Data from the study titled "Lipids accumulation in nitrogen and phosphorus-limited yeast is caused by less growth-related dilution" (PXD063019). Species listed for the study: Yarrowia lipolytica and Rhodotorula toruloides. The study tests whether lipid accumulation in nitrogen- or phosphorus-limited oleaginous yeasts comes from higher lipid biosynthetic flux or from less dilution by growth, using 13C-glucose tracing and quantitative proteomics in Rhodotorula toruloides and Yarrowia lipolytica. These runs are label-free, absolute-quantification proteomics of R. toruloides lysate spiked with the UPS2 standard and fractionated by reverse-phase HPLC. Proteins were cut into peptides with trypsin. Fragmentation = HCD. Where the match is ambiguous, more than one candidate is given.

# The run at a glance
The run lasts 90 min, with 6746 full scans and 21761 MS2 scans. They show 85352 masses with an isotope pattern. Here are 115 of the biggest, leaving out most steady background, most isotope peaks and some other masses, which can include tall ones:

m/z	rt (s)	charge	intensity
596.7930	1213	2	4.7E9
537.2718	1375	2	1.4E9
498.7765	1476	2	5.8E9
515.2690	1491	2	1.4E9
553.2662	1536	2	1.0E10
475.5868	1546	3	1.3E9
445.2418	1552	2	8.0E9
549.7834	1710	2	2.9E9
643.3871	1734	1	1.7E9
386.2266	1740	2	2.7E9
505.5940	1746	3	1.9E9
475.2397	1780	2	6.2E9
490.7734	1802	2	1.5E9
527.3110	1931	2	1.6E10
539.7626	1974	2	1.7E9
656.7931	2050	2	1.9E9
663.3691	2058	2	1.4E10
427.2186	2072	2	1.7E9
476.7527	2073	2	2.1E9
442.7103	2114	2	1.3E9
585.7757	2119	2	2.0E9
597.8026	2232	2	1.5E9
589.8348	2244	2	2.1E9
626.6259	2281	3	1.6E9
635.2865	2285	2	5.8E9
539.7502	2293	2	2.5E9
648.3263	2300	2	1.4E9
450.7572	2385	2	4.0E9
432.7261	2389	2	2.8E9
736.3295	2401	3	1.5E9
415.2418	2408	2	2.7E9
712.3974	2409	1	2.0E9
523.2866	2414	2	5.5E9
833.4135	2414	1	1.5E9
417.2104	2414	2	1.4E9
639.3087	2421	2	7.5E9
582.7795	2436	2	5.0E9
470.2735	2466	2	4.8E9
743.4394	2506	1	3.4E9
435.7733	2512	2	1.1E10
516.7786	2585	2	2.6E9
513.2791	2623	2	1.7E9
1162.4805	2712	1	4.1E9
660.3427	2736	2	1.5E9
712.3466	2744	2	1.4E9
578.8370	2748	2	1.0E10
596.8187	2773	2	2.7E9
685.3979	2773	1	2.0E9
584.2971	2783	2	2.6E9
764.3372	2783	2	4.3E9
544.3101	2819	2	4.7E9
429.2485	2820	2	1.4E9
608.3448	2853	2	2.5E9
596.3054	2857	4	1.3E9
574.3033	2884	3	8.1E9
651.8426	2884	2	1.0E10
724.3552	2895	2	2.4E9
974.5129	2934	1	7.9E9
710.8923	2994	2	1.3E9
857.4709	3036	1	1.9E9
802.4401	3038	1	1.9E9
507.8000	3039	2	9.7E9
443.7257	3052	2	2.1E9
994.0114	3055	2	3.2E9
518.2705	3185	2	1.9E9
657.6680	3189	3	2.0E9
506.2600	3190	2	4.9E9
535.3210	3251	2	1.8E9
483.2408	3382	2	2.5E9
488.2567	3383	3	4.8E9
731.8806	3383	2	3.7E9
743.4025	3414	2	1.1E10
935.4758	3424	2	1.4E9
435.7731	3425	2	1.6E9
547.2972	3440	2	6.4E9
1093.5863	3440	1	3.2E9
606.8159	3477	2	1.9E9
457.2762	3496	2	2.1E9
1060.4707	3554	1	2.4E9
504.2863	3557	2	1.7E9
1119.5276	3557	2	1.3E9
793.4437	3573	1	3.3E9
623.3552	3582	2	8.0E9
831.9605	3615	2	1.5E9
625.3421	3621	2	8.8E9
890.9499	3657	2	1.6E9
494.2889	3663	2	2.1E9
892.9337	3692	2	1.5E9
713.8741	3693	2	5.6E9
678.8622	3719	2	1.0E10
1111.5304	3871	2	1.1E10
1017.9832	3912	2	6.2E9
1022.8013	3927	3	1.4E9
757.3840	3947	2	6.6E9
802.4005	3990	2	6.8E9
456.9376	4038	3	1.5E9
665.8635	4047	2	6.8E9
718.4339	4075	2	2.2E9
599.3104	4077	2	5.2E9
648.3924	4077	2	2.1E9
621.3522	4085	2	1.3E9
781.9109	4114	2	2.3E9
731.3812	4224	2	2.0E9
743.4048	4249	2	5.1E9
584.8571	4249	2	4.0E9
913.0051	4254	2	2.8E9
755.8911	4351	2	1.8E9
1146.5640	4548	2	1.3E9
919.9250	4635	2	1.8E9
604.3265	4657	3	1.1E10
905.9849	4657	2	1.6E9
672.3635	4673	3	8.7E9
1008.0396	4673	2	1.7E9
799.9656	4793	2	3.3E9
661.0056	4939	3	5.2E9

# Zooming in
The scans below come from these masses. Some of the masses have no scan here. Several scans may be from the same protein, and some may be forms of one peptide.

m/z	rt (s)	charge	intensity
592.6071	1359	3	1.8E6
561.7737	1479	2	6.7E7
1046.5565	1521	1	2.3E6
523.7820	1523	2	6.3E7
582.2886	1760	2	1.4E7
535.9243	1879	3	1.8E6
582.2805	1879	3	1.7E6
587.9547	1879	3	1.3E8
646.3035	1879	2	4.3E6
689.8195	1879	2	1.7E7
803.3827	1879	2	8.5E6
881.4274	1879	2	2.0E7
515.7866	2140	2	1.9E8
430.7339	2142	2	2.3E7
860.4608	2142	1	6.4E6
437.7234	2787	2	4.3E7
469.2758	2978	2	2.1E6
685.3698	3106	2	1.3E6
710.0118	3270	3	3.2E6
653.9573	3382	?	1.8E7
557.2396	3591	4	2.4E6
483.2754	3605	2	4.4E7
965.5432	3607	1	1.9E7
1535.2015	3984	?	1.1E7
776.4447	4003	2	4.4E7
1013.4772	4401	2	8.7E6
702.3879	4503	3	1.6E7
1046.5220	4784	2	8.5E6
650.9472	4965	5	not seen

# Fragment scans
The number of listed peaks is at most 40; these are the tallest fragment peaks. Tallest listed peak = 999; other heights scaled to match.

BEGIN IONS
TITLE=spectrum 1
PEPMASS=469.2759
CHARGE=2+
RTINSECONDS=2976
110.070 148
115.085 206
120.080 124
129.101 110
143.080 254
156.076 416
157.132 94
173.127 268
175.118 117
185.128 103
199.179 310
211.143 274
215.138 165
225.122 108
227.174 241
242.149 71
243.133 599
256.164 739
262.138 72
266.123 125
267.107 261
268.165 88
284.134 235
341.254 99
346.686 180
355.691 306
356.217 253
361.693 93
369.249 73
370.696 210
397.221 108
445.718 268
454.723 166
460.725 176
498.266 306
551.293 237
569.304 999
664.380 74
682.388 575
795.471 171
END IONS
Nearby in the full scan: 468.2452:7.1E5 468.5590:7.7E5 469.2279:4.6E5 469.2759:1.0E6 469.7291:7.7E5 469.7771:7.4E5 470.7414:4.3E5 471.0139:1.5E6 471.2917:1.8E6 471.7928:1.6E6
Likeliest peptide: AALLATIQH [99%]
Source protein: P-loop containing nucleoside triphosphate hydrolase protein (FGENESH: predicted gene_9.292, A0A0K3CKU9)
Explained peaks: 110.070 (immonium H); 115.085 (a(2)); 143.080 (b(2)); 156.076 (y(1)); 157.132 (internal-AL-CO); 185.128 (internal-AL); 199.179 (internal-LL-CO); 215.138 (internal-TI); 227.174 (internal-LL); 242.149 (internal-IQ); 256.164 (b(3)); 266.123 (y(2)-H2O); 267.107 (y(2)-NH3); 284.134 (y(2)); 341.254 (a(4)); 369.249 (b(4)); 397.221 (y(3)); 498.266 (y(4)); 551.293 (y(5)-H2O); 569.304 (y(5)); 664.380 (y(6)-H2O); 682.388 (y(6)); 795.471 (y(7))

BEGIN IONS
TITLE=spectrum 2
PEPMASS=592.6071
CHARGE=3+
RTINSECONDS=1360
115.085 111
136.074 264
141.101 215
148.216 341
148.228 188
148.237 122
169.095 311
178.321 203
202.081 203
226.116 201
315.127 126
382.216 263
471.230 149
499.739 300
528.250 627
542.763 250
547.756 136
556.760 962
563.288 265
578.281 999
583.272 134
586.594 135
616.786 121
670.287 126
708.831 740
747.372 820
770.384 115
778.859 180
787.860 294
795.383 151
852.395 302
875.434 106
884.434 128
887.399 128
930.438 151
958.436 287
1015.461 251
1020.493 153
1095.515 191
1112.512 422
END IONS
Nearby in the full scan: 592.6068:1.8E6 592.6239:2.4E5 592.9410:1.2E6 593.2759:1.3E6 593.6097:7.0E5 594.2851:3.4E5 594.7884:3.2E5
Likeliest peptide: SNGTPSHGYQPSPQYR [90%]
Source protein: BY PROTMAP: gi|472586536|gb|EMS24055.1| ATP-dependent DNA helicase Hrp3 [Rhodosporidium toruloides NP11] gi|647397939|emb|CDR41387.1| RHTO0S06e01398g1_1 [Rhodosporidium toruloides] (FGENESH: predicted gene_2.58, A0A0K3C841)
Explained peaks: 136.074 (immonium Y); 202.081 (b(2)); 563.288 (y(4)); 586.594 (precursor-H2O 3+); 616.786 (y(10) 2+); 670.287 (internal-PSHGYQ); 708.831 (y(12) 2+); 747.372 (y(6)); 778.859 (y(14)-H2O 2+); 787.860 (y(14) 2+); 875.434 (y(7)); 1095.515 (y(9))

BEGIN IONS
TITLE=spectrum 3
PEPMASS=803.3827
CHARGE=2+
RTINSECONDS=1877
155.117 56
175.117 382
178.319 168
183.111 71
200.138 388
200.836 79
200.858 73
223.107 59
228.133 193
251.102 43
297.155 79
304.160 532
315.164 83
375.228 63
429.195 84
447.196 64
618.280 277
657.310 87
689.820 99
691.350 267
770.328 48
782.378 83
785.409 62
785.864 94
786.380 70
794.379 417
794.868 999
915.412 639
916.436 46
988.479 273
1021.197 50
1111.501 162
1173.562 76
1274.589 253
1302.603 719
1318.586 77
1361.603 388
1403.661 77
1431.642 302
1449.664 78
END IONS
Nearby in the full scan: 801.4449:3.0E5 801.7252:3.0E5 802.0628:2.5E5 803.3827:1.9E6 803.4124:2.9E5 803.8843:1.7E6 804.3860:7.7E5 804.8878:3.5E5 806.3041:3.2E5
Likeliest peptide: NISYGRPAEGQEER [99%]
Source protein: P-loop containing nucleoside triphosphate hydrolase protein (FGENESH: predicted gene_9.292, A0A0K3CKU9)
Explained peaks: 175.117 (y(1)); 200.138 (a(2)); 223.107 (internal-SY-CO); 228.133 (b(2)); 251.102 (internal-SY); 297.155 (b(3)-H2O); 304.160 (y(2)); 315.164 (b(3)); 618.280 (y(5)); 689.820 (y(12) 2+); 691.350 (b(6)); 794.379 (precursor-H2O 2+); 794.868 (precursor-NH3 2+); 915.412 (y(8)); 988.479 (b(9)); 1111.501 (y(10)-NH3); 1173.562 (b(11)); 1302.603 (b(12)); 1361.603 (y(12)-NH3); 1431.642 (b(13))

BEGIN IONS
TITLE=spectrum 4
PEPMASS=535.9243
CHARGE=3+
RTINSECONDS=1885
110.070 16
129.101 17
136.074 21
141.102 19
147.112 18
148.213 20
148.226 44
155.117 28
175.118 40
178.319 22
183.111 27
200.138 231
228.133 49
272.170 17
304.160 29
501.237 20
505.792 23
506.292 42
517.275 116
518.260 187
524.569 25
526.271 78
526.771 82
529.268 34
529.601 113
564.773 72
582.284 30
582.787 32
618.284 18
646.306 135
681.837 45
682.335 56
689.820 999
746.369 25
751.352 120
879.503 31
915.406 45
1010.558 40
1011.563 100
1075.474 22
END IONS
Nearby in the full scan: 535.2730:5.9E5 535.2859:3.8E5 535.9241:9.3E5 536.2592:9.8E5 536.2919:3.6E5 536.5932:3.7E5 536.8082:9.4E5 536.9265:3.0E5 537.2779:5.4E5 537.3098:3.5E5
The same neutral mass as scan 3, at another charge and at about the same time. Recurring here: scan 3's b(2), y(1), y(2), y(5), y(8) and y(12) 2+.
Likeliest peptide: NISYGRPAEGQEER [99%]
Source protein: P-loop containing nucleoside triphosphate hydrolase protein (FGENESH: predicted gene_9.292, A0A0K3CKU9)
Explained peaks: 136.074 (immonium Y); 175.118 (y(1)); 200.138 (a(2)); 228.133 (b(2)); 304.160 (y(2)); 564.773 (y(10) 2+); 618.284 (y(5)); 646.306 (y(11) 2+); 689.820 (y(12) 2+); 746.369 (y(13) 2+); 915.406 (y(8))

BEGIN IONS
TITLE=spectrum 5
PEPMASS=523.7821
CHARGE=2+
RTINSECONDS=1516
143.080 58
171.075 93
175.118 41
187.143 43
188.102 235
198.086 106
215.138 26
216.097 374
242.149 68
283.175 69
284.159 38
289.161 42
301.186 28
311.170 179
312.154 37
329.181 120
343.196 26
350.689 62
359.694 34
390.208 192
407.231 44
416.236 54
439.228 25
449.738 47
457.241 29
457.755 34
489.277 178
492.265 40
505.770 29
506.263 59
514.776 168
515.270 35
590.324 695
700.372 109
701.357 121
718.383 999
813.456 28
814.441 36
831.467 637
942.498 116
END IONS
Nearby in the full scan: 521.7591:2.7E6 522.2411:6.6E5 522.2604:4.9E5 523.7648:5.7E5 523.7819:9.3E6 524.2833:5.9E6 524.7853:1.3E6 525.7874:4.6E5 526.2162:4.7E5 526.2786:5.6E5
Likeliest peptide: NTLQTVTNR [99%]
Source protein: Peptidyl-prolyl cis-trans isomerase E (Rt10032_c06g2752, A0A511KFM9)
Explained peaks: 175.118 (y(1)); 187.143 (internal-TL-CO); 188.102 (a(2)); 198.086 (b(2)-H2O); 215.138 (internal-TL); 216.097 (b(2)); 242.149 (internal-LQ); 289.161 (y(2)); 301.186 (a(3)); 311.170 (b(3)-H2O); 312.154 (b(3)-NH3); 329.181 (b(3)); 343.196 (internal-TLQ); 350.689 (y(6)-H2O 2+); 359.694 (y(6) 2+); 390.208 (y(3)); 407.231 (y(7)-H2O 2+); 416.236 (y(7) 2+); 439.228 (b(4)-H2O); 457.241 (b(4)); 457.755 (y(8)-H2O 2+); 489.277 (y(4)); 514.776 (precursor-H2O 2+); 515.270 (precursor-NH3 2+); 590.324 (y(5)); 700.372 (y(6)-H2O); 701.357 (y(6)-NH3); 718.383 (y(6)); 813.456 (y(7)-H2O); 814.441 (y(7)-NH3); 831.467 (y(7))

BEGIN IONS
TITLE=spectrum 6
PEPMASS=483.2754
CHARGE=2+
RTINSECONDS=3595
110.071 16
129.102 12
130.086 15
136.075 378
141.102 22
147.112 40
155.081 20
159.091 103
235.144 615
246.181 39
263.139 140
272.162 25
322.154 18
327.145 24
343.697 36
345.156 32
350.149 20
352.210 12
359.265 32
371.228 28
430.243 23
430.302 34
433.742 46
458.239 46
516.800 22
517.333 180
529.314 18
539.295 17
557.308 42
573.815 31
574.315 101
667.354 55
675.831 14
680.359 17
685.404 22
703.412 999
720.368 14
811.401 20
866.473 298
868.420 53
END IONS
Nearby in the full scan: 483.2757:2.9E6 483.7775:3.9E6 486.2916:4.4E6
Likeliest peptide: VYWSALVK [99%]
Source protein: Sulfide:quinone oxidoreductase, mitochondrial (AAT19DRAFT_13564, A0A2T0ABX1)
Explained peaks: 129.102 (y(1)-H2O); 130.086 (y(1)-NH3); 136.075 (immonium Y); 147.112 (y(1)); 159.091 (immonium W); 235.144 (a(2)); 246.181 (y(2)); 263.139 (b(2)); 272.162 (internal-SAL); 322.154 (internal-YW-CO); 327.145 (internal-WSA-H2O); 343.697 (y(6)-NH3 2+); 345.156 (internal-WSA); 350.149 (internal-YW); 352.210 (y(6) 2+); 359.265 (y(3)); 371.228 (internal-SALV); 430.302 (y(4)); 433.742 (y(7) 2+); 458.239 (internal-WSAL); 517.333 (y(5)); 685.404 (y(6)-H2O); 703.412 (y(6)); 720.368 (b(6)); 866.473 (y(7))

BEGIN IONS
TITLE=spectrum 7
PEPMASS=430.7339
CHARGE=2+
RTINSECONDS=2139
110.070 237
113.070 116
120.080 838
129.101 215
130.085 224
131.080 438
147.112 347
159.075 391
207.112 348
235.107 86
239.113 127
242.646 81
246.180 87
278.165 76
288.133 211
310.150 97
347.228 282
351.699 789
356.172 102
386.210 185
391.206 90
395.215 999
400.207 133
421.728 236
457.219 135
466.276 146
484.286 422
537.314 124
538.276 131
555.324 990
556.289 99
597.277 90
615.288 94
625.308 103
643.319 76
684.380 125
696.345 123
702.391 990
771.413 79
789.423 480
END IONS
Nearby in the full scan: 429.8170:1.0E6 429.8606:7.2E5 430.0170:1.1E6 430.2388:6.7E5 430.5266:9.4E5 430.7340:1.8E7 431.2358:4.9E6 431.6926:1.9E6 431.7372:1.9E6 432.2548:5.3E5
Likeliest peptide: ASFAHTVK [99%]
Source protein: RHTO0S18e01222g2_1 (RHTO0S_18e01222g, A0A061BN53)
Explained peaks: 110.070 (immonium H); 120.080 (immonium F); 129.101 (y(1)-H2O); 130.085 (y(1)-NH3); 131.080 (a(2)); 147.112 (y(1)); 159.075 (b(2)); 207.112 (internal-SF-CO); 235.107 (internal-SF); 239.113 (internal-HT); 242.646 (y(4) 2+); 246.180 (y(2)); 278.165 (y(5) 2+); 288.133 (b(3)-H2O); 310.150 (internal-AHT); 347.228 (y(3)); 351.699 (y(6) 2+); 356.172 (internal-FAH); 386.210 (y(7)-H2O 2+); 395.215 (y(7) 2+); 421.728 (precursor-H2O 2+); 457.219 (internal-FAHT); 466.276 (y(4)-H2O); 484.286 (y(4)); 537.314 (y(5)-H2O); 555.324 (y(5)); 597.277 (b(6)-H2O); 615.288 (b(6)); 684.380 (y(6)-H2O); 696.345 (b(7)-H2O); 702.391 (y(6)); 771.413 (y(7)-H2O); 789.423 (y(7))

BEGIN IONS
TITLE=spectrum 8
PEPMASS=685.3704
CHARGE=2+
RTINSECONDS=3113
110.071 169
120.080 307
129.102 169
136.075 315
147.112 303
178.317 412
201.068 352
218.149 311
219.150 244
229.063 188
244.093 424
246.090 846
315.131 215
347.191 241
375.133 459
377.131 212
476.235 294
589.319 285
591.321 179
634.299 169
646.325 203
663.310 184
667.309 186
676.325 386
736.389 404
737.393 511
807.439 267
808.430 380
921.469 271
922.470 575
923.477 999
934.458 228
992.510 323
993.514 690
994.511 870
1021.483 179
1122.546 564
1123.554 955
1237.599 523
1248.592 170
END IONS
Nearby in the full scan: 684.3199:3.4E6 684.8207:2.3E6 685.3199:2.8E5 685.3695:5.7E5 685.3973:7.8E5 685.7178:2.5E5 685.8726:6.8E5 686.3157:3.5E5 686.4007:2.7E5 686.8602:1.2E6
Likeliest peptide: no peptide assigned
A peptide near this m/z would explain some peaks: MNEANAFLEEAK, 2+, precursor 683.82. Ions: 147.112 (y(1)); 218.149 (y(2)); 246.090 (b(2)); 347.191 (y(3)); 375.133 (b(3)); 476.235 (y(4)); 589.319 (y(5)); 736.389 (y(6)); 921.469 (y(8)); 992.510 (y(9))

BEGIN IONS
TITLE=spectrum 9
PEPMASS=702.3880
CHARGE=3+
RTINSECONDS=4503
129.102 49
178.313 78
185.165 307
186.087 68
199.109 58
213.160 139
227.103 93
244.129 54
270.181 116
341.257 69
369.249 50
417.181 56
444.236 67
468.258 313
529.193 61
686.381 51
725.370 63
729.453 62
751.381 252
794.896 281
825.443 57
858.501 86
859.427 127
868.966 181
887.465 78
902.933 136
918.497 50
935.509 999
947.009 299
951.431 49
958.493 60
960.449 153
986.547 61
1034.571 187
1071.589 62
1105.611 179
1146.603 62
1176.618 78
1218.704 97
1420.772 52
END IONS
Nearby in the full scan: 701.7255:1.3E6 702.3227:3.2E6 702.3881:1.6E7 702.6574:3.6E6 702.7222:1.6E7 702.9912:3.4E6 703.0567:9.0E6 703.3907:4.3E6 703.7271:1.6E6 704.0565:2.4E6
Likeliest peptide: LVGVSTQMALAVPLEVNHAR [99%]
Source protein: Roadblock/LAMTOR2 domain-containing protein (FGENESH: predicted gene_6.497, A0A0K3CD98)
Explained peaks: 185.165 (a(2)); 213.160 (b(2)); 244.129 (internal-GVS); 270.181 (b(3)); 341.257 (a(4)); 369.249 (b(4)); 468.258 (y(8) 2+); 725.370 (y(6)); 825.443 (y(15) 2+); 868.966 (y(16) 2+); 887.465 (b(9)); 918.497 (y(17) 2+); 935.509 (y(8)); 947.009 (y(18) 2+); 1034.571 (y(9)); 1071.589 (b(11)); 1105.611 (y(10)); 1218.704 (y(11)); 1420.772 (y(13))

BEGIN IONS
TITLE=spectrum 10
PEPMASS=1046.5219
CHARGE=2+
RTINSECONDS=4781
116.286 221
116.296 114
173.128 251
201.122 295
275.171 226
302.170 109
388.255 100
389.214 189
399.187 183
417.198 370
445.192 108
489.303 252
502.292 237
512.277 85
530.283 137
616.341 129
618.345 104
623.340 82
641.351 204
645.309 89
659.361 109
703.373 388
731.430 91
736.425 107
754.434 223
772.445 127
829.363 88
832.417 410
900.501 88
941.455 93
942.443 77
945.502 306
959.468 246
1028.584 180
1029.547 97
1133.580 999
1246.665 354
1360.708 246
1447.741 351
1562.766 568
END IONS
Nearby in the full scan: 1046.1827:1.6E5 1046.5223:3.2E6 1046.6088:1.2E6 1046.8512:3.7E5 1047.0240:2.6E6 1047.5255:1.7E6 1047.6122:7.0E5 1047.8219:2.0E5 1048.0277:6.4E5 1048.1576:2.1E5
Likeliest peptide: not identified

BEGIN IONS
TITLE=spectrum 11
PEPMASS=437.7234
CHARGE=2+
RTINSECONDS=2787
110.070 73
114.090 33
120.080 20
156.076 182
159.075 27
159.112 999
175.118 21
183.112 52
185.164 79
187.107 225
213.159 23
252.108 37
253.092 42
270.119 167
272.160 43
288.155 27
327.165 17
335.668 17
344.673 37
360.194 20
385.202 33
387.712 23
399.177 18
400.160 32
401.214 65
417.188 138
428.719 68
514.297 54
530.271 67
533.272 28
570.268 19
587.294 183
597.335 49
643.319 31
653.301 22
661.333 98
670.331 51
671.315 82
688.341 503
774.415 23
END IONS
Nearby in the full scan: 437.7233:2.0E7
Likeliest peptide: SVTGLFNH [99%]
Source protein: Sulfide:quinone oxidoreductase, mitochondrial (AAT19DRAFT_13564, A0A2T0ABX1)
Explained peaks: 110.070 (immonium H); 120.080 (immonium F); 156.076 (y(1)); 159.075 (internal-TG); 159.112 (a(2)); 187.107 (b(2)); 252.108 (y(2)-H2O); 253.092 (y(2)-NH3); 270.119 (y(2)); 272.160 (internal-TGL); 288.155 (b(3)); 327.165 (b(4)-H2O); 335.668 (y(6)-H2O 2+); 344.673 (y(6) 2+); 385.202 (y(7)-H2O 2+); 399.177 (y(3)-H2O); 400.160 (y(3)-NH3); 417.188 (y(3)); 428.719 (precursor-H2O 2+); 530.271 (y(4)); 570.268 (y(5)-NH3); 587.294 (y(5)); 670.331 (y(6)-H2O); 671.315 (y(6)-NH3); 688.341 (y(6))

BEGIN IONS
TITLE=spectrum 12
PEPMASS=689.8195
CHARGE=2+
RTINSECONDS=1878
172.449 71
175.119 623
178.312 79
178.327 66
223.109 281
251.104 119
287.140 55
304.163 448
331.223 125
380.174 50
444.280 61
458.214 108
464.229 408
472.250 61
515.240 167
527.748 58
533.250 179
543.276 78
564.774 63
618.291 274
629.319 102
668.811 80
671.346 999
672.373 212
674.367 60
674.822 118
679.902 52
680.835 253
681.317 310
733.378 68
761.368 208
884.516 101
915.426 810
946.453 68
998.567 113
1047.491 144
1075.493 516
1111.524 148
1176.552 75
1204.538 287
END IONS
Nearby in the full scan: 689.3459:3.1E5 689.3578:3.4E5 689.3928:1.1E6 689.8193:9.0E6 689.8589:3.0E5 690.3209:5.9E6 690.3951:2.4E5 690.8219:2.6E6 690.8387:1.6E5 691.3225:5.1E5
Against scan 3, this peptide measures about 227.13 Da lighter. The two peak together, so the shorter may have broken off the longer in the ion source. Recurring here: that scan's y(1), y(2), y(5) and y(8). Moved by the same mass: that scan's b(6) to 464.229 (b(4) here), b(9) to 761.368 (b(7) here), b(11) to 946.453 (b(9) here), b(12) to 1075.493 (b(10) here), b(13) to 1204.538 (b(11) here).
Likeliest peptide: SYGRPAEGQEER [99%]
Source protein: P-loop containing nucleoside triphosphate hydrolase protein (FGENESH: predicted gene_9.292, A0A0K3CKU9)
Explained peaks: 175.119 (y(1)); 223.109 (a(2)); 251.104 (b(2)); 287.140 (y(2)-NH3); 304.163 (y(2)); 458.214 (y(8) 2+); 464.229 (b(4)); 527.748 (y(9)-NH3 2+); 543.276 (b(5)-H2O); 564.774 (y(10) 2+); 618.291 (y(5)); 680.835 (precursor-H2O 2+); 681.317 (precursor-NH3 2+); 761.368 (b(7)); 915.426 (y(8)); 946.453 (b(9)); 1047.491 (a(10)); 1075.493 (b(10)); 1111.524 (y(10)-NH3); 1204.538 (b(11))

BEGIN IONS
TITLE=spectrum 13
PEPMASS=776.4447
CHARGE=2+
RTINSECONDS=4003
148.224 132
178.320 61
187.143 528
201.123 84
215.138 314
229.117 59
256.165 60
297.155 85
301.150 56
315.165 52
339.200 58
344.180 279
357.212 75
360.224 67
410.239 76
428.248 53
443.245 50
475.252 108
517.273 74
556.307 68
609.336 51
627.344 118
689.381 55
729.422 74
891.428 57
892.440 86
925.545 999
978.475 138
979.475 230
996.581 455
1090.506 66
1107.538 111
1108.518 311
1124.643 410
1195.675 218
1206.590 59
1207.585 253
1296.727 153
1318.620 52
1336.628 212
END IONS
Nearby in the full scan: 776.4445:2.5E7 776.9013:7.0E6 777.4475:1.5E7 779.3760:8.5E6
Likeliest peptide: AAITAQAPVLVDNLR [99%]
Source protein: Sulfide:quinone oxidoreductase, mitochondrial (AAT19DRAFT_13564, A0A2T0ABX1)
Explained peaks: 187.143 (internal-IT-CO); 215.138 (internal-IT); 256.165 (b(3)); 297.155 (internal-QAP); 301.150 (internal-TAQ); 339.200 (b(4)-H2O); 357.212 (b(4)); 410.239 (b(5)-H2O); 428.248 (b(5)); 517.273 (y(4)); 556.307 (b(6)); 609.336 (b(7)-H2O); 627.344 (b(7)); 729.422 (y(6)); 925.545 (y(8)); 996.581 (y(9)); 1124.643 (y(10)); 1195.675 (y(11)); 1296.727 (y(12))

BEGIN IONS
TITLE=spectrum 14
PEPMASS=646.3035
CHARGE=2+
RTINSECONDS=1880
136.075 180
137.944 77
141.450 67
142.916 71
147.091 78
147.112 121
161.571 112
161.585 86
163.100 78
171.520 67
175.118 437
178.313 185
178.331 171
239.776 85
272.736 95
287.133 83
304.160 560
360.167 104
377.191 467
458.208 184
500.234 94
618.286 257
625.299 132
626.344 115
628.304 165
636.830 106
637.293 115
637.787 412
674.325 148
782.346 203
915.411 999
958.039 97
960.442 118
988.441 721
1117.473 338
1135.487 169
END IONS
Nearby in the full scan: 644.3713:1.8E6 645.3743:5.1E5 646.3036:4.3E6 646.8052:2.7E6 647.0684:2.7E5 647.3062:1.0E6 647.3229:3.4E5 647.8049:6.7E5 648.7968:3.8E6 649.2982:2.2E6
Relative to scan 12, the neutral mass is about 87.03 Da lighter. The two peak together, so the shorter may have broken off the longer in the ion source. The peaks in common include that scan's y(1), y(2), y(5), y(8) and y(8) 2+. Shifted by that mass: that scan's b(4) to 377.191 (b(3) here), b(7) to 674.325 (b(6) here), b(10) to 988.441 (b(9) here).
Likeliest peptide: YGRPAEGQEER [75%] or other [25%]
Source protein: P-loop containing nucleoside triphosphate hydrolase protein (FGENESH: predicted gene_9.292, A0A0K3CKU9), if the peptide is right
Explained peaks: 136.075 (immonium Y); 175.118 (y(1)); 287.133 (y(2)-NH3); 304.160 (y(2)); 360.167 (b(3)-NH3); 377.191 (b(3)); 458.208 (y(8) 2+); 618.286 (y(5)); 637.293 (precursor-H2O 2+); 637.787 (precursor-NH3 2+); 674.325 (b(6)); 915.411 (y(8)); 960.442 (a(9)); 988.441 (b(9)); 1117.473 (b(10))

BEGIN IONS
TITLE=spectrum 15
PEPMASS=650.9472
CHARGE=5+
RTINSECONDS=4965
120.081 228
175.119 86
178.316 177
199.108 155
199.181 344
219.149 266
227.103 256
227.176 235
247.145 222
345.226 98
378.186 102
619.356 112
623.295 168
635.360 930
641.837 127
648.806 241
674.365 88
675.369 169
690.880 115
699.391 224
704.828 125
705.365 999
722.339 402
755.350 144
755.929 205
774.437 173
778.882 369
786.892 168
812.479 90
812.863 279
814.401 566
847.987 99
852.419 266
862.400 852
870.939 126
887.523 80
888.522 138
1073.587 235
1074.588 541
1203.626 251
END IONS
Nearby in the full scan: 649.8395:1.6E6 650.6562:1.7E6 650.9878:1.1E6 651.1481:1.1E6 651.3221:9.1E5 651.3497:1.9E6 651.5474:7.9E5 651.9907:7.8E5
Likeliest peptide: HDFVDRPEAGTAFLALLQPPPRPAPPDGLR [90%]
Source protein: RHTO0S04e06986g1_1 (RHTO0S_04e06986g, A0A061AXZ9)
Explained peaks: 120.081 (immonium F); 175.119 (y(1)); 345.226 (y(3)); 635.360 (y(12) 2+); 648.806 (b(12) 2+); 690.880 (y(13)-NH3 2+); 699.391 (y(13) 2+); 722.339 (b(13) 2+); 755.929 (y(14) 2+); 778.882 (b(14) 2+); 812.479 (y(15) 2+); 814.401 (b(15) 2+); 847.987 (y(16) 2+); 870.939 (b(16) 2+)

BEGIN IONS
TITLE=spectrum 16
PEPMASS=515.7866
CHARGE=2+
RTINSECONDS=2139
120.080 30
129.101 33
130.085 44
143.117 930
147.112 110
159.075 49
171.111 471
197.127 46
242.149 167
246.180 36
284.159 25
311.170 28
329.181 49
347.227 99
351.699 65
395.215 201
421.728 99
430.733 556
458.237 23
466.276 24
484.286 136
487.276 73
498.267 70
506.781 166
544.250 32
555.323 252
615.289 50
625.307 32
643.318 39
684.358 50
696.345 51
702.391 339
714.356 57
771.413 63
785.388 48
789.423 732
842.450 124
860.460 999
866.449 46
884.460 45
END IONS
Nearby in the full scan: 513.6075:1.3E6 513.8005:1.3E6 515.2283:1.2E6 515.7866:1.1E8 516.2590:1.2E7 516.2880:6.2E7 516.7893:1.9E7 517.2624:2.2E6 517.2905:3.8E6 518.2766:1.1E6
Compared with scan 7, this peptide measures about 170.11 Da heavier. The two peak together, so the shorter may have broken off the longer in the ion source. Shared peaks include that scan's y(2), y(3), y(4), y(5), y(6), y(6) 2+, y(7) and y(7) 2+. Shifted by that mass: scan 7's b(2) to 329.181 (b(4) here), b(6) to 785.388 (b(8) here).
Likeliest peptide: GLASFAHTVK [99%]
Source protein: RHTO0S18e01222g2_1 (RHTO0S_18e01222g, A0A061BN53)
Explained peaks: 120.080 (immonium F); 129.101 (y(1)-H2O); 130.085 (y(1)-NH3); 143.117 (a(2)); 147.112 (y(1)); 159.075 (internal-AS); 171.111 (b(2)); 242.149 (b(3)); 246.180 (y(2)); 311.170 (b(4)-H2O); 329.181 (b(4)); 347.227 (y(3)); 351.699 (y(6) 2+); 395.215 (y(7) 2+); 421.728 (y(8)-H2O 2+); 430.733 (y(8) 2+); 458.237 (b(5)-H2O); 466.276 (y(4)-H2O); 484.286 (y(4)); 487.276 (y(9) 2+); 506.781 (precursor-H2O 2+); 555.323 (y(5)); 702.391 (y(6)); 771.413 (y(7)-H2O); 785.388 (b(8)); 789.423 (y(7)); 842.450 (y(8)-H2O); 860.460 (y(8)); 866.449 (b(9)-H2O); 884.460 (b(9))

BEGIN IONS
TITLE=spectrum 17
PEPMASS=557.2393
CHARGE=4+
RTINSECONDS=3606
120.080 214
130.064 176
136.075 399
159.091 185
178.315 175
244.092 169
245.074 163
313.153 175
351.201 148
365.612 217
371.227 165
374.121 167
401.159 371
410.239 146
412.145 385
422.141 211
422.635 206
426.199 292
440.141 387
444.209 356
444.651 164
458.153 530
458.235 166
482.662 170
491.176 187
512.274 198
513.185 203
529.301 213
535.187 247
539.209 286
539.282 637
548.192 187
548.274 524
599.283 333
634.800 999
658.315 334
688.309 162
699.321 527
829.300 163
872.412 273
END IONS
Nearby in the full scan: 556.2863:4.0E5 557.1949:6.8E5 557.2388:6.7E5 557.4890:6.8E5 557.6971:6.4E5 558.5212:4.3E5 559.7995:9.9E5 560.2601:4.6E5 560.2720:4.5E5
Likeliest peptide: YGHGC(nem)WEAMRDDESLGFK [90%]
Source protein: BY PROTMAP: gi|472586536|gb|EMS24055.1| ATP-dependent DNA helicase Hrp3 [Rhodosporidium toruloides NP11] gi|647397939|emb|CDR41387.1| RHTO0S06e01398g1_1 [Rhodosporidium toruloides] (FGENESH: predicted gene_2.58, A0A0K3C841)
Explained peaks: 120.080 (immonium F); 136.075 (immonium Y); 159.091 (immonium W); 351.201 (y(3)); 599.283 (y(10) 2+); 634.800 (y(11) 2+); 688.309 (y(17) 3+); 699.321 (y(12) 2+); 829.300 (b(6))

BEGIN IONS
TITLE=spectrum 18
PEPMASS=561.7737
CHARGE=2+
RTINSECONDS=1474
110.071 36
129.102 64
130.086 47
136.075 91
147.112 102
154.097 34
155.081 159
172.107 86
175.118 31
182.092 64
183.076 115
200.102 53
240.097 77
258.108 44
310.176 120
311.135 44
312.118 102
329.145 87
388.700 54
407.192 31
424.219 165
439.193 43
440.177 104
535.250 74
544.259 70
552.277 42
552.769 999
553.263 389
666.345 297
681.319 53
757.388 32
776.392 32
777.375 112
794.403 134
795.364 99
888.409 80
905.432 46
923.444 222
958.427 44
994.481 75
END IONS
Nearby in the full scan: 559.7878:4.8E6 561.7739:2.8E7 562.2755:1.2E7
Likeliest peptide: QAEQLENYK [99%]
Source protein: BY PROTMAP: gi|472586536|gb|EMS24055.1| ATP-dependent DNA helicase Hrp3 [Rhodosporidium toruloides NP11] gi|647397939|emb|CDR41387.1| RHTO0S06e01398g1_1 [Rhodosporidium toruloides] (FGENESH: predicted gene_2.58, A0A0K3C841)
Explained peaks: 129.102 (y(1)-H2O); 130.086 (y(1)-NH3); 136.075 (immonium Y); 147.112 (y(1)); 172.107 (a(2)); 182.092 (b(2)-H2O); 183.076 (b(2)-NH3); 200.102 (b(2)); 240.097 (internal-EQ-H2O); 258.108 (internal-EQ); 310.176 (y(2)); 311.135 (b(3)-H2O); 312.118 (b(3)-NH3); 329.145 (b(3)); 388.700 (y(6)-H2O 2+); 407.192 (y(3)-NH3); 424.219 (y(3)); 439.193 (b(4)-H2O); 440.177 (b(4)-NH3); 535.250 (y(4)-H2O); 552.277 (b(5)-H2O); 552.769 (precursor-H2O 2+); 553.263 (y(4)); 666.345 (y(5)); 681.319 (b(6)-H2O); 776.392 (y(6)-H2O); 777.375 (y(6)-NH3); 794.403 (y(6)); 795.364 (b(7)-H2O); 905.432 (y(7)-H2O); 923.444 (y(7)); 958.427 (b(8)-H2O); 994.481 (y(8))

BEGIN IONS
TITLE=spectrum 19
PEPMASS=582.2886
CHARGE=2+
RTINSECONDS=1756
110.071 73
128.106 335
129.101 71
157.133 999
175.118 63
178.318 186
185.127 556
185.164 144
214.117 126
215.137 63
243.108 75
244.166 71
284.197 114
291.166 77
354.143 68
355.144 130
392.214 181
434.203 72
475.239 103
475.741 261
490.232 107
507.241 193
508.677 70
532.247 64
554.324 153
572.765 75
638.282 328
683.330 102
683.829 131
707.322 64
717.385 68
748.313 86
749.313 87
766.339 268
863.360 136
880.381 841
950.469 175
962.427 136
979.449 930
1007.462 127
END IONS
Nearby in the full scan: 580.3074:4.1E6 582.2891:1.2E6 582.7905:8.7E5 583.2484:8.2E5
Likeliest peptide: AIVNQMDTSGK [99%]
Source protein: BY PROTMAP: gi|472586536|gb|EMS24055.1| ATP-dependent DNA helicase Hrp3 [Rhodosporidium toruloides NP11] gi|647397939|emb|CDR41387.1| RHTO0S06e01398g1_1 [Rhodosporidium toruloides] (FGENESH: predicted gene_2.58, A0A0K3C841)
Explained peaks: 129.101 (y(1)-H2O); 157.133 (a(2)); 185.127 (b(2)); 214.117 (internal-VN); 243.108 (internal-NQ); 284.197 (b(3)); 291.166 (y(3)); 392.214 (y(4)); 490.232 (y(9) 2+); 507.241 (y(5)); 638.282 (y(6)); 749.313 (y(7)-NH3); 766.339 (y(7)); 863.360 (y(8)-NH3); 880.381 (y(8)); 962.427 (y(9)-NH3); 979.449 (y(9))

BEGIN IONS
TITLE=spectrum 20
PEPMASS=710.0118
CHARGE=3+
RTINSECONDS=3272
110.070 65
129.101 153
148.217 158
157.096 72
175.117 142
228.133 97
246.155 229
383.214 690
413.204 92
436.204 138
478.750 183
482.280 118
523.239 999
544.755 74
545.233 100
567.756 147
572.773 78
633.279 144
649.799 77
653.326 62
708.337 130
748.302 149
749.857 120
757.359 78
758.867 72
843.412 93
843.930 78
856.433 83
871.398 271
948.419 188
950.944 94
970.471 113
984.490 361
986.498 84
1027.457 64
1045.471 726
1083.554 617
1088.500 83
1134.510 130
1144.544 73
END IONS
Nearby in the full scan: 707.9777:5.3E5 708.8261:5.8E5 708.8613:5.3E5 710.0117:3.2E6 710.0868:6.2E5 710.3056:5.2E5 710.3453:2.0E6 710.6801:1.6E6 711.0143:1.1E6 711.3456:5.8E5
Likeliest peptide: INSQGAHYIVPSLDC(triox)VHAR [90%]
Source protein: BY PROTMAP: gi|647395612|emb|CDR37169.1| RHTO0S02e11540g1_1 [Rhodosporidium toruloides] (FGENESH: predicted gene_1.86, A0A0K3C6Y9)
Explained peaks: 110.070 (immonium H); 175.117 (y(1)); 228.133 (b(2)); 246.155 (y(2)); 383.214 (y(3)); 413.204 (internal-PSLD); 436.204 (b(8) 2+); 482.280 (y(4)); 523.239 (y(9) 2+); 572.773 (y(10) 2+); 633.279 (y(5)); 708.337 (b(7)); 748.302 (y(6)); 843.412 (y(15) 2+); 871.398 (b(8)); 948.419 (y(8)); 950.944 (y(17) 2+); 984.490 (b(9)); 1027.457 (y(9)-H2O); 1045.471 (y(9)); 1083.554 (b(10)); 1144.544 (y(10))

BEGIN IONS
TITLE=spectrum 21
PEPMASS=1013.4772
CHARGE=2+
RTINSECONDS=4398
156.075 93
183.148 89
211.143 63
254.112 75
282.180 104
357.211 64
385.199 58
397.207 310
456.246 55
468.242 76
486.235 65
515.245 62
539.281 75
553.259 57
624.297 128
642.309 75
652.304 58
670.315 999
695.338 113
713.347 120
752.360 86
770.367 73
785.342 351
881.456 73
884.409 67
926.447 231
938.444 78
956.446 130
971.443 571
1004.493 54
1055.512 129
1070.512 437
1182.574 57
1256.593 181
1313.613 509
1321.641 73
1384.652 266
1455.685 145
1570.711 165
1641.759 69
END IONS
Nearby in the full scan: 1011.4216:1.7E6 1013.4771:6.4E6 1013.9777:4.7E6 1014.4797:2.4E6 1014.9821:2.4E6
Likeliest peptide: SSPLADAAGWVSVDPSTTQH [99%]
Source protein: Sulfide:quinone oxidoreductase, mitochondrial (AAT19DRAFT_13564, A0A2T0ABX1)
Explained peaks: 156.075 (y(1)); 183.148 (internal-PL-CO); 211.143 (internal-PL); 254.112 (b(3)-H2O); 282.180 (internal-PLA); 397.207 (internal-PLAD); 456.246 (b(5)); 468.242 (internal-PLADA); 486.235 (y(4)); 515.245 (internal-PSTTQ); 539.281 (internal-PLADAA); 553.259 (b(6)-H2O); 624.297 (b(7)-H2O); 642.309 (b(7)); 652.304 (y(6)-H2O); 670.315 (y(6)); 695.338 (b(8)-H2O); 713.347 (b(8)); 752.360 (b(9)-H2O); 770.367 (b(9)); 785.342 (y(7)); 884.409 (y(8)); 926.447 (y(18) 2+); 938.444 (b(10)-H2O); 956.446 (b(10)); 971.443 (y(9)); 1055.512 (b(11)); 1070.512 (y(10)); 1256.593 (y(11)); 1313.613 (y(12)); 1384.652 (y(13)); 1455.685 (y(14)); 1570.711 (y(15))

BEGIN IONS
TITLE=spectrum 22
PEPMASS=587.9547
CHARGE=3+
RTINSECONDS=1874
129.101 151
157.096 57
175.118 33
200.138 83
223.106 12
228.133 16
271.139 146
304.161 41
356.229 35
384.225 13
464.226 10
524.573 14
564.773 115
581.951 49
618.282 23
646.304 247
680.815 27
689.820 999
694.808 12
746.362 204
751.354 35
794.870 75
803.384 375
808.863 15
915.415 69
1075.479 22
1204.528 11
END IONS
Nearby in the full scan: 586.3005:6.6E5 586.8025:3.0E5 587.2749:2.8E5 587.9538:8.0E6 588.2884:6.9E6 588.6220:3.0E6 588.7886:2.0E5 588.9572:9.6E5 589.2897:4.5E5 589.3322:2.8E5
Against scan 4, this peptide measures about 156.09 Da heavier. The two peak together, so the shorter may have broken off the longer in the ion source. Recurring here: scan 4's y(1), y(2), y(5), y(8), y(10) 2+, y(11) 2+, y(12) 2+ and y(13) 2+. Shifted by that mass: that scan's b(2) to 384.225 (b(4) here).
Likeliest peptide: GVNISYGRPAEGQEER [99%]
Source protein: P-loop containing nucleoside triphosphate hydrolase protein (FGENESH: predicted gene_9.292, A0A0K3CKU9)
Explained peaks: 129.101 (a(2)); 157.096 (b(2)); 175.118 (y(1)); 200.138 (internal-NI-CO); 228.133 (internal-NI); 271.139 (b(3)); 304.161 (y(2)); 356.229 (a(4)); 384.225 (b(4)); 464.226 (internal-SYGR); 564.773 (y(10) 2+); 581.951 (precursor-H2O 3+); 618.282 (y(5)); 646.304 (y(11) 2+); 680.815 (y(12)-H2O 2+); 689.820 (y(12) 2+); 746.362 (y(13) 2+); 794.870 (y(14)-NH3 2+); 803.384 (y(14) 2+); 915.415 (y(8))

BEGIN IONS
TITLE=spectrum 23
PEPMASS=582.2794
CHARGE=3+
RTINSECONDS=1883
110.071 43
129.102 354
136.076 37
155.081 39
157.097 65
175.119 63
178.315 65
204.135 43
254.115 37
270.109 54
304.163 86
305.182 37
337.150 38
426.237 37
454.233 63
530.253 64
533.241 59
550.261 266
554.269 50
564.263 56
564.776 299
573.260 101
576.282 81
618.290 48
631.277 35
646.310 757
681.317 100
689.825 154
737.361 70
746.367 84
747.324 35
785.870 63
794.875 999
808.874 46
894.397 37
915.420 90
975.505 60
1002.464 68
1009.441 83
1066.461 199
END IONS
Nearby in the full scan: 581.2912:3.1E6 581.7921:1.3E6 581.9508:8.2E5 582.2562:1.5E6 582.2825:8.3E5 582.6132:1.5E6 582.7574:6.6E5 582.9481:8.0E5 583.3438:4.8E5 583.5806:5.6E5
Against scan 22, the neutral mass is about 17.03 Da lighter. The peaks in common include that scan's y(1), y(2), y(5), y(8), y(10) 2+, y(11) 2+, y(12) 2+ and y(13) 2+. Moved by the same mass, divided by the ion's charge: that scan's b(3) to 254.115, y(14) 2+ to 794.875.
Likeliest peptide: GVN(-nh3)ISYGRPAEGQEER [90%]
Source protein: P-loop containing nucleoside triphosphate hydrolase protein (FGENESH: predicted gene_9.292, A0A0K3CKU9)
Explained peaks: 129.102 (a(2)); 136.076 (immonium Y); 157.097 (b(2)); 175.119 (y(1)); 254.115 (b(3)); 304.163 (y(2)); 426.237 (a(5)); 454.233 (b(5)); 530.253 (y(14) 3+); 564.776 (y(10) 2+); 576.282 (precursor-H2O 3+); 618.290 (y(5)); 646.310 (y(11) 2+); 681.317 (y(12)-NH3 2+); 689.825 (y(12) 2+); 737.361 (y(13)-H2O 2+); 746.367 (y(13) 2+); 747.324 (y(6)); 785.870 (b(15) 2+); 794.875 (y(14) 2+); 915.420 (y(8))

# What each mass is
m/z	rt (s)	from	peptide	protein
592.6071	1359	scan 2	SNGTPSHGYQPSPQYR	BY PROTMAP: gi|472586536|gb|EMS24055.1| ATP-dependent DNA helicase Hrp3 [Rhodosporidium toruloides NP11] gi|647397939|emb|CDR41387.1| RHTO0S06e01398g1_1 [Rhodosporidium toruloides] (A0A0K3C841)
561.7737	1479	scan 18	QAEQLENYK	BY PROTMAP: gi|472586536|gb|EMS24055.1| ATP-dependent DNA helicase Hrp3 [Rhodosporidium toruloides NP11] gi|647397939|emb|CDR41387.1| RHTO0S06e01398g1_1 [Rhodosporidium toruloides] (A0A0K3C841)
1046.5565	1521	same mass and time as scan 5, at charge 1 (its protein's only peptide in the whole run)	NTLQTVTNR	Peptidyl-prolyl cis-trans isomerase E (A0A511KFM9) (rests on one peptide)
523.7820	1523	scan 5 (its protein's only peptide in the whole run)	NTLQTVTNR	Peptidyl-prolyl cis-trans isomerase E (A0A511KFM9) (rests on one peptide)
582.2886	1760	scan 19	AIVNQMDTSGK	BY PROTMAP: gi|472586536|gb|EMS24055.1| ATP-dependent DNA helicase Hrp3 [Rhodosporidium toruloides NP11] gi|647397939|emb|CDR41387.1| RHTO0S06e01398g1_1 [Rhodosporidium toruloides] (A0A0K3C841)
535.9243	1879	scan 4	NISYGRPAEGQEER	P-loop containing nucleoside triphosphate hydrolase protein (A0A0K3CKU9)
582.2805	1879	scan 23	GVN(-nh3)ISYGRPAEGQEER	P-loop containing nucleoside triphosphate hydrolase protein (A0A0K3CKU9)
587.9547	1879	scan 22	GVNISYGRPAEGQEER	P-loop containing nucleoside triphosphate hydrolase protein (A0A0K3CKU9)
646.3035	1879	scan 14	YGRPAEGQEER (uncertain)	P-loop containing nucleoside triphosphate hydrolase protein (A0A0K3CKU9), if the peptide is right
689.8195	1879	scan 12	SYGRPAEGQEER	P-loop containing nucleoside triphosphate hydrolase protein (A0A0K3CKU9)
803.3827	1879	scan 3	NISYGRPAEGQEER	P-loop containing nucleoside triphosphate hydrolase protein (A0A0K3CKU9)
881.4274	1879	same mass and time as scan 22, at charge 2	GVNISYGRPAEGQEER	P-loop containing nucleoside triphosphate hydrolase protein (A0A0K3CKU9)
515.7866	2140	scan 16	GLASFAHTVK	RHTO0S18e01222g2_1 (A0A061BN53)
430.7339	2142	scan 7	ASFAHTVK	RHTO0S18e01222g2_1 (A0A061BN53)
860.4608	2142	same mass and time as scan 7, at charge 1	ASFAHTVK	RHTO0S18e01222g2_1 (A0A061BN53)
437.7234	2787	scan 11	SVTGLFNH	Sulfide:quinone oxidoreductase, mitochondrial (A0A2T0ABX1)
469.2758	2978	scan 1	AALLATIQH	P-loop containing nucleoside triphosphate hydrolase protein (A0A0K3CKU9)
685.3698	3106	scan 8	unlabelled	-
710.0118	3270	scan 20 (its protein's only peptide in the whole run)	INSQGAHYIVPSLDC(triox)VHAR	BY PROTMAP: gi|647395612|emb|CDR37169.1| RHTO0S02e11540g1_1 [Rhodosporidium toruloides] (A0A0K3C6Y9) (rests on one peptide)
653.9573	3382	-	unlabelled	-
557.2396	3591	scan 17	YGHGC(nem)WEAMRDDESLGFK	BY PROTMAP: gi|472586536|gb|EMS24055.1| ATP-dependent DNA helicase Hrp3 [Rhodosporidium toruloides NP11] gi|647397939|emb|CDR41387.1| RHTO0S06e01398g1_1 [Rhodosporidium toruloides] (A0A0K3C841)
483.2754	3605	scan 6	VYWSALVK	Sulfide:quinone oxidoreductase, mitochondrial (A0A2T0ABX1)
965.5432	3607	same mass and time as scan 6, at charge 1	VYWSALVK	Sulfide:quinone oxidoreductase, mitochondrial (A0A2T0ABX1)
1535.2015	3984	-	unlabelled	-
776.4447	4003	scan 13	AAITAQAPVLVDNLR	Sulfide:quinone oxidoreductase, mitochondrial (A0A2T0ABX1)
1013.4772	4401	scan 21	SSPLADAAGWVSVDPSTTQH	Sulfide:quinone oxidoreductase, mitochondrial (A0A2T0ABX1)
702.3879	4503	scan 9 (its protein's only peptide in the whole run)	LVGVSTQMALAVPLEVNHAR	Roadblock/LAMTOR2 domain-containing protein (A0A0K3CD98) (rests on one peptide)
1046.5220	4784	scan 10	unlabelled	-
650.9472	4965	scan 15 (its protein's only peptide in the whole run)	HDFVDRPEAGTAFLALLQPPPRPAPPDGLR	RHTO0S04e06986g1_1 (A0A061AXZ9) (rests on one peptide)

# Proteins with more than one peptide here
- Scans 1, 3, 4, 12, 22 and 23: 4 peptides of P-loop containing nucleoside triphosphate hydrolase protein (FGENESH: predicted gene_9.292, A0A0K3CKU9). These scans cover residues 86-94 and 339-354 of its 570 residues. Scan 14 may belong here too.
- Scans 2, 17, 18 and 19: 4 peptides of BY PROTMAP: gi|472586536|gb|EMS24055.1| ATP-dependent DNA helicase Hrp3 [Rhodosporidium toruloides NP11] gi|647397939|emb|CDR41387.1| RHTO0S06e01398g1_1 [Rhodosporidium toruloides] (FGENESH: predicted gene_2.58, A0A0K3C841). These scans cover residues 406-414, 956-966, 1284-1301 and 1600-1615 of its 1636 residues.
- Scans 6, 11, 13 and 21: 4 peptides of Sulfide:quinone oxidoreductase, mitochondrial (AAT19DRAFT_13564, A0A2T0ABX1). These scans cover residues 249-256, 299-318, 340-354 and 421-428 of its 450 residues.
- Scans 7 and 16: 2 peptides of RHTO0S18e01222g2_1 (RHTO0S_18e01222g, A0A061BN53). These scans cover residues 78-87 of its 598 residues.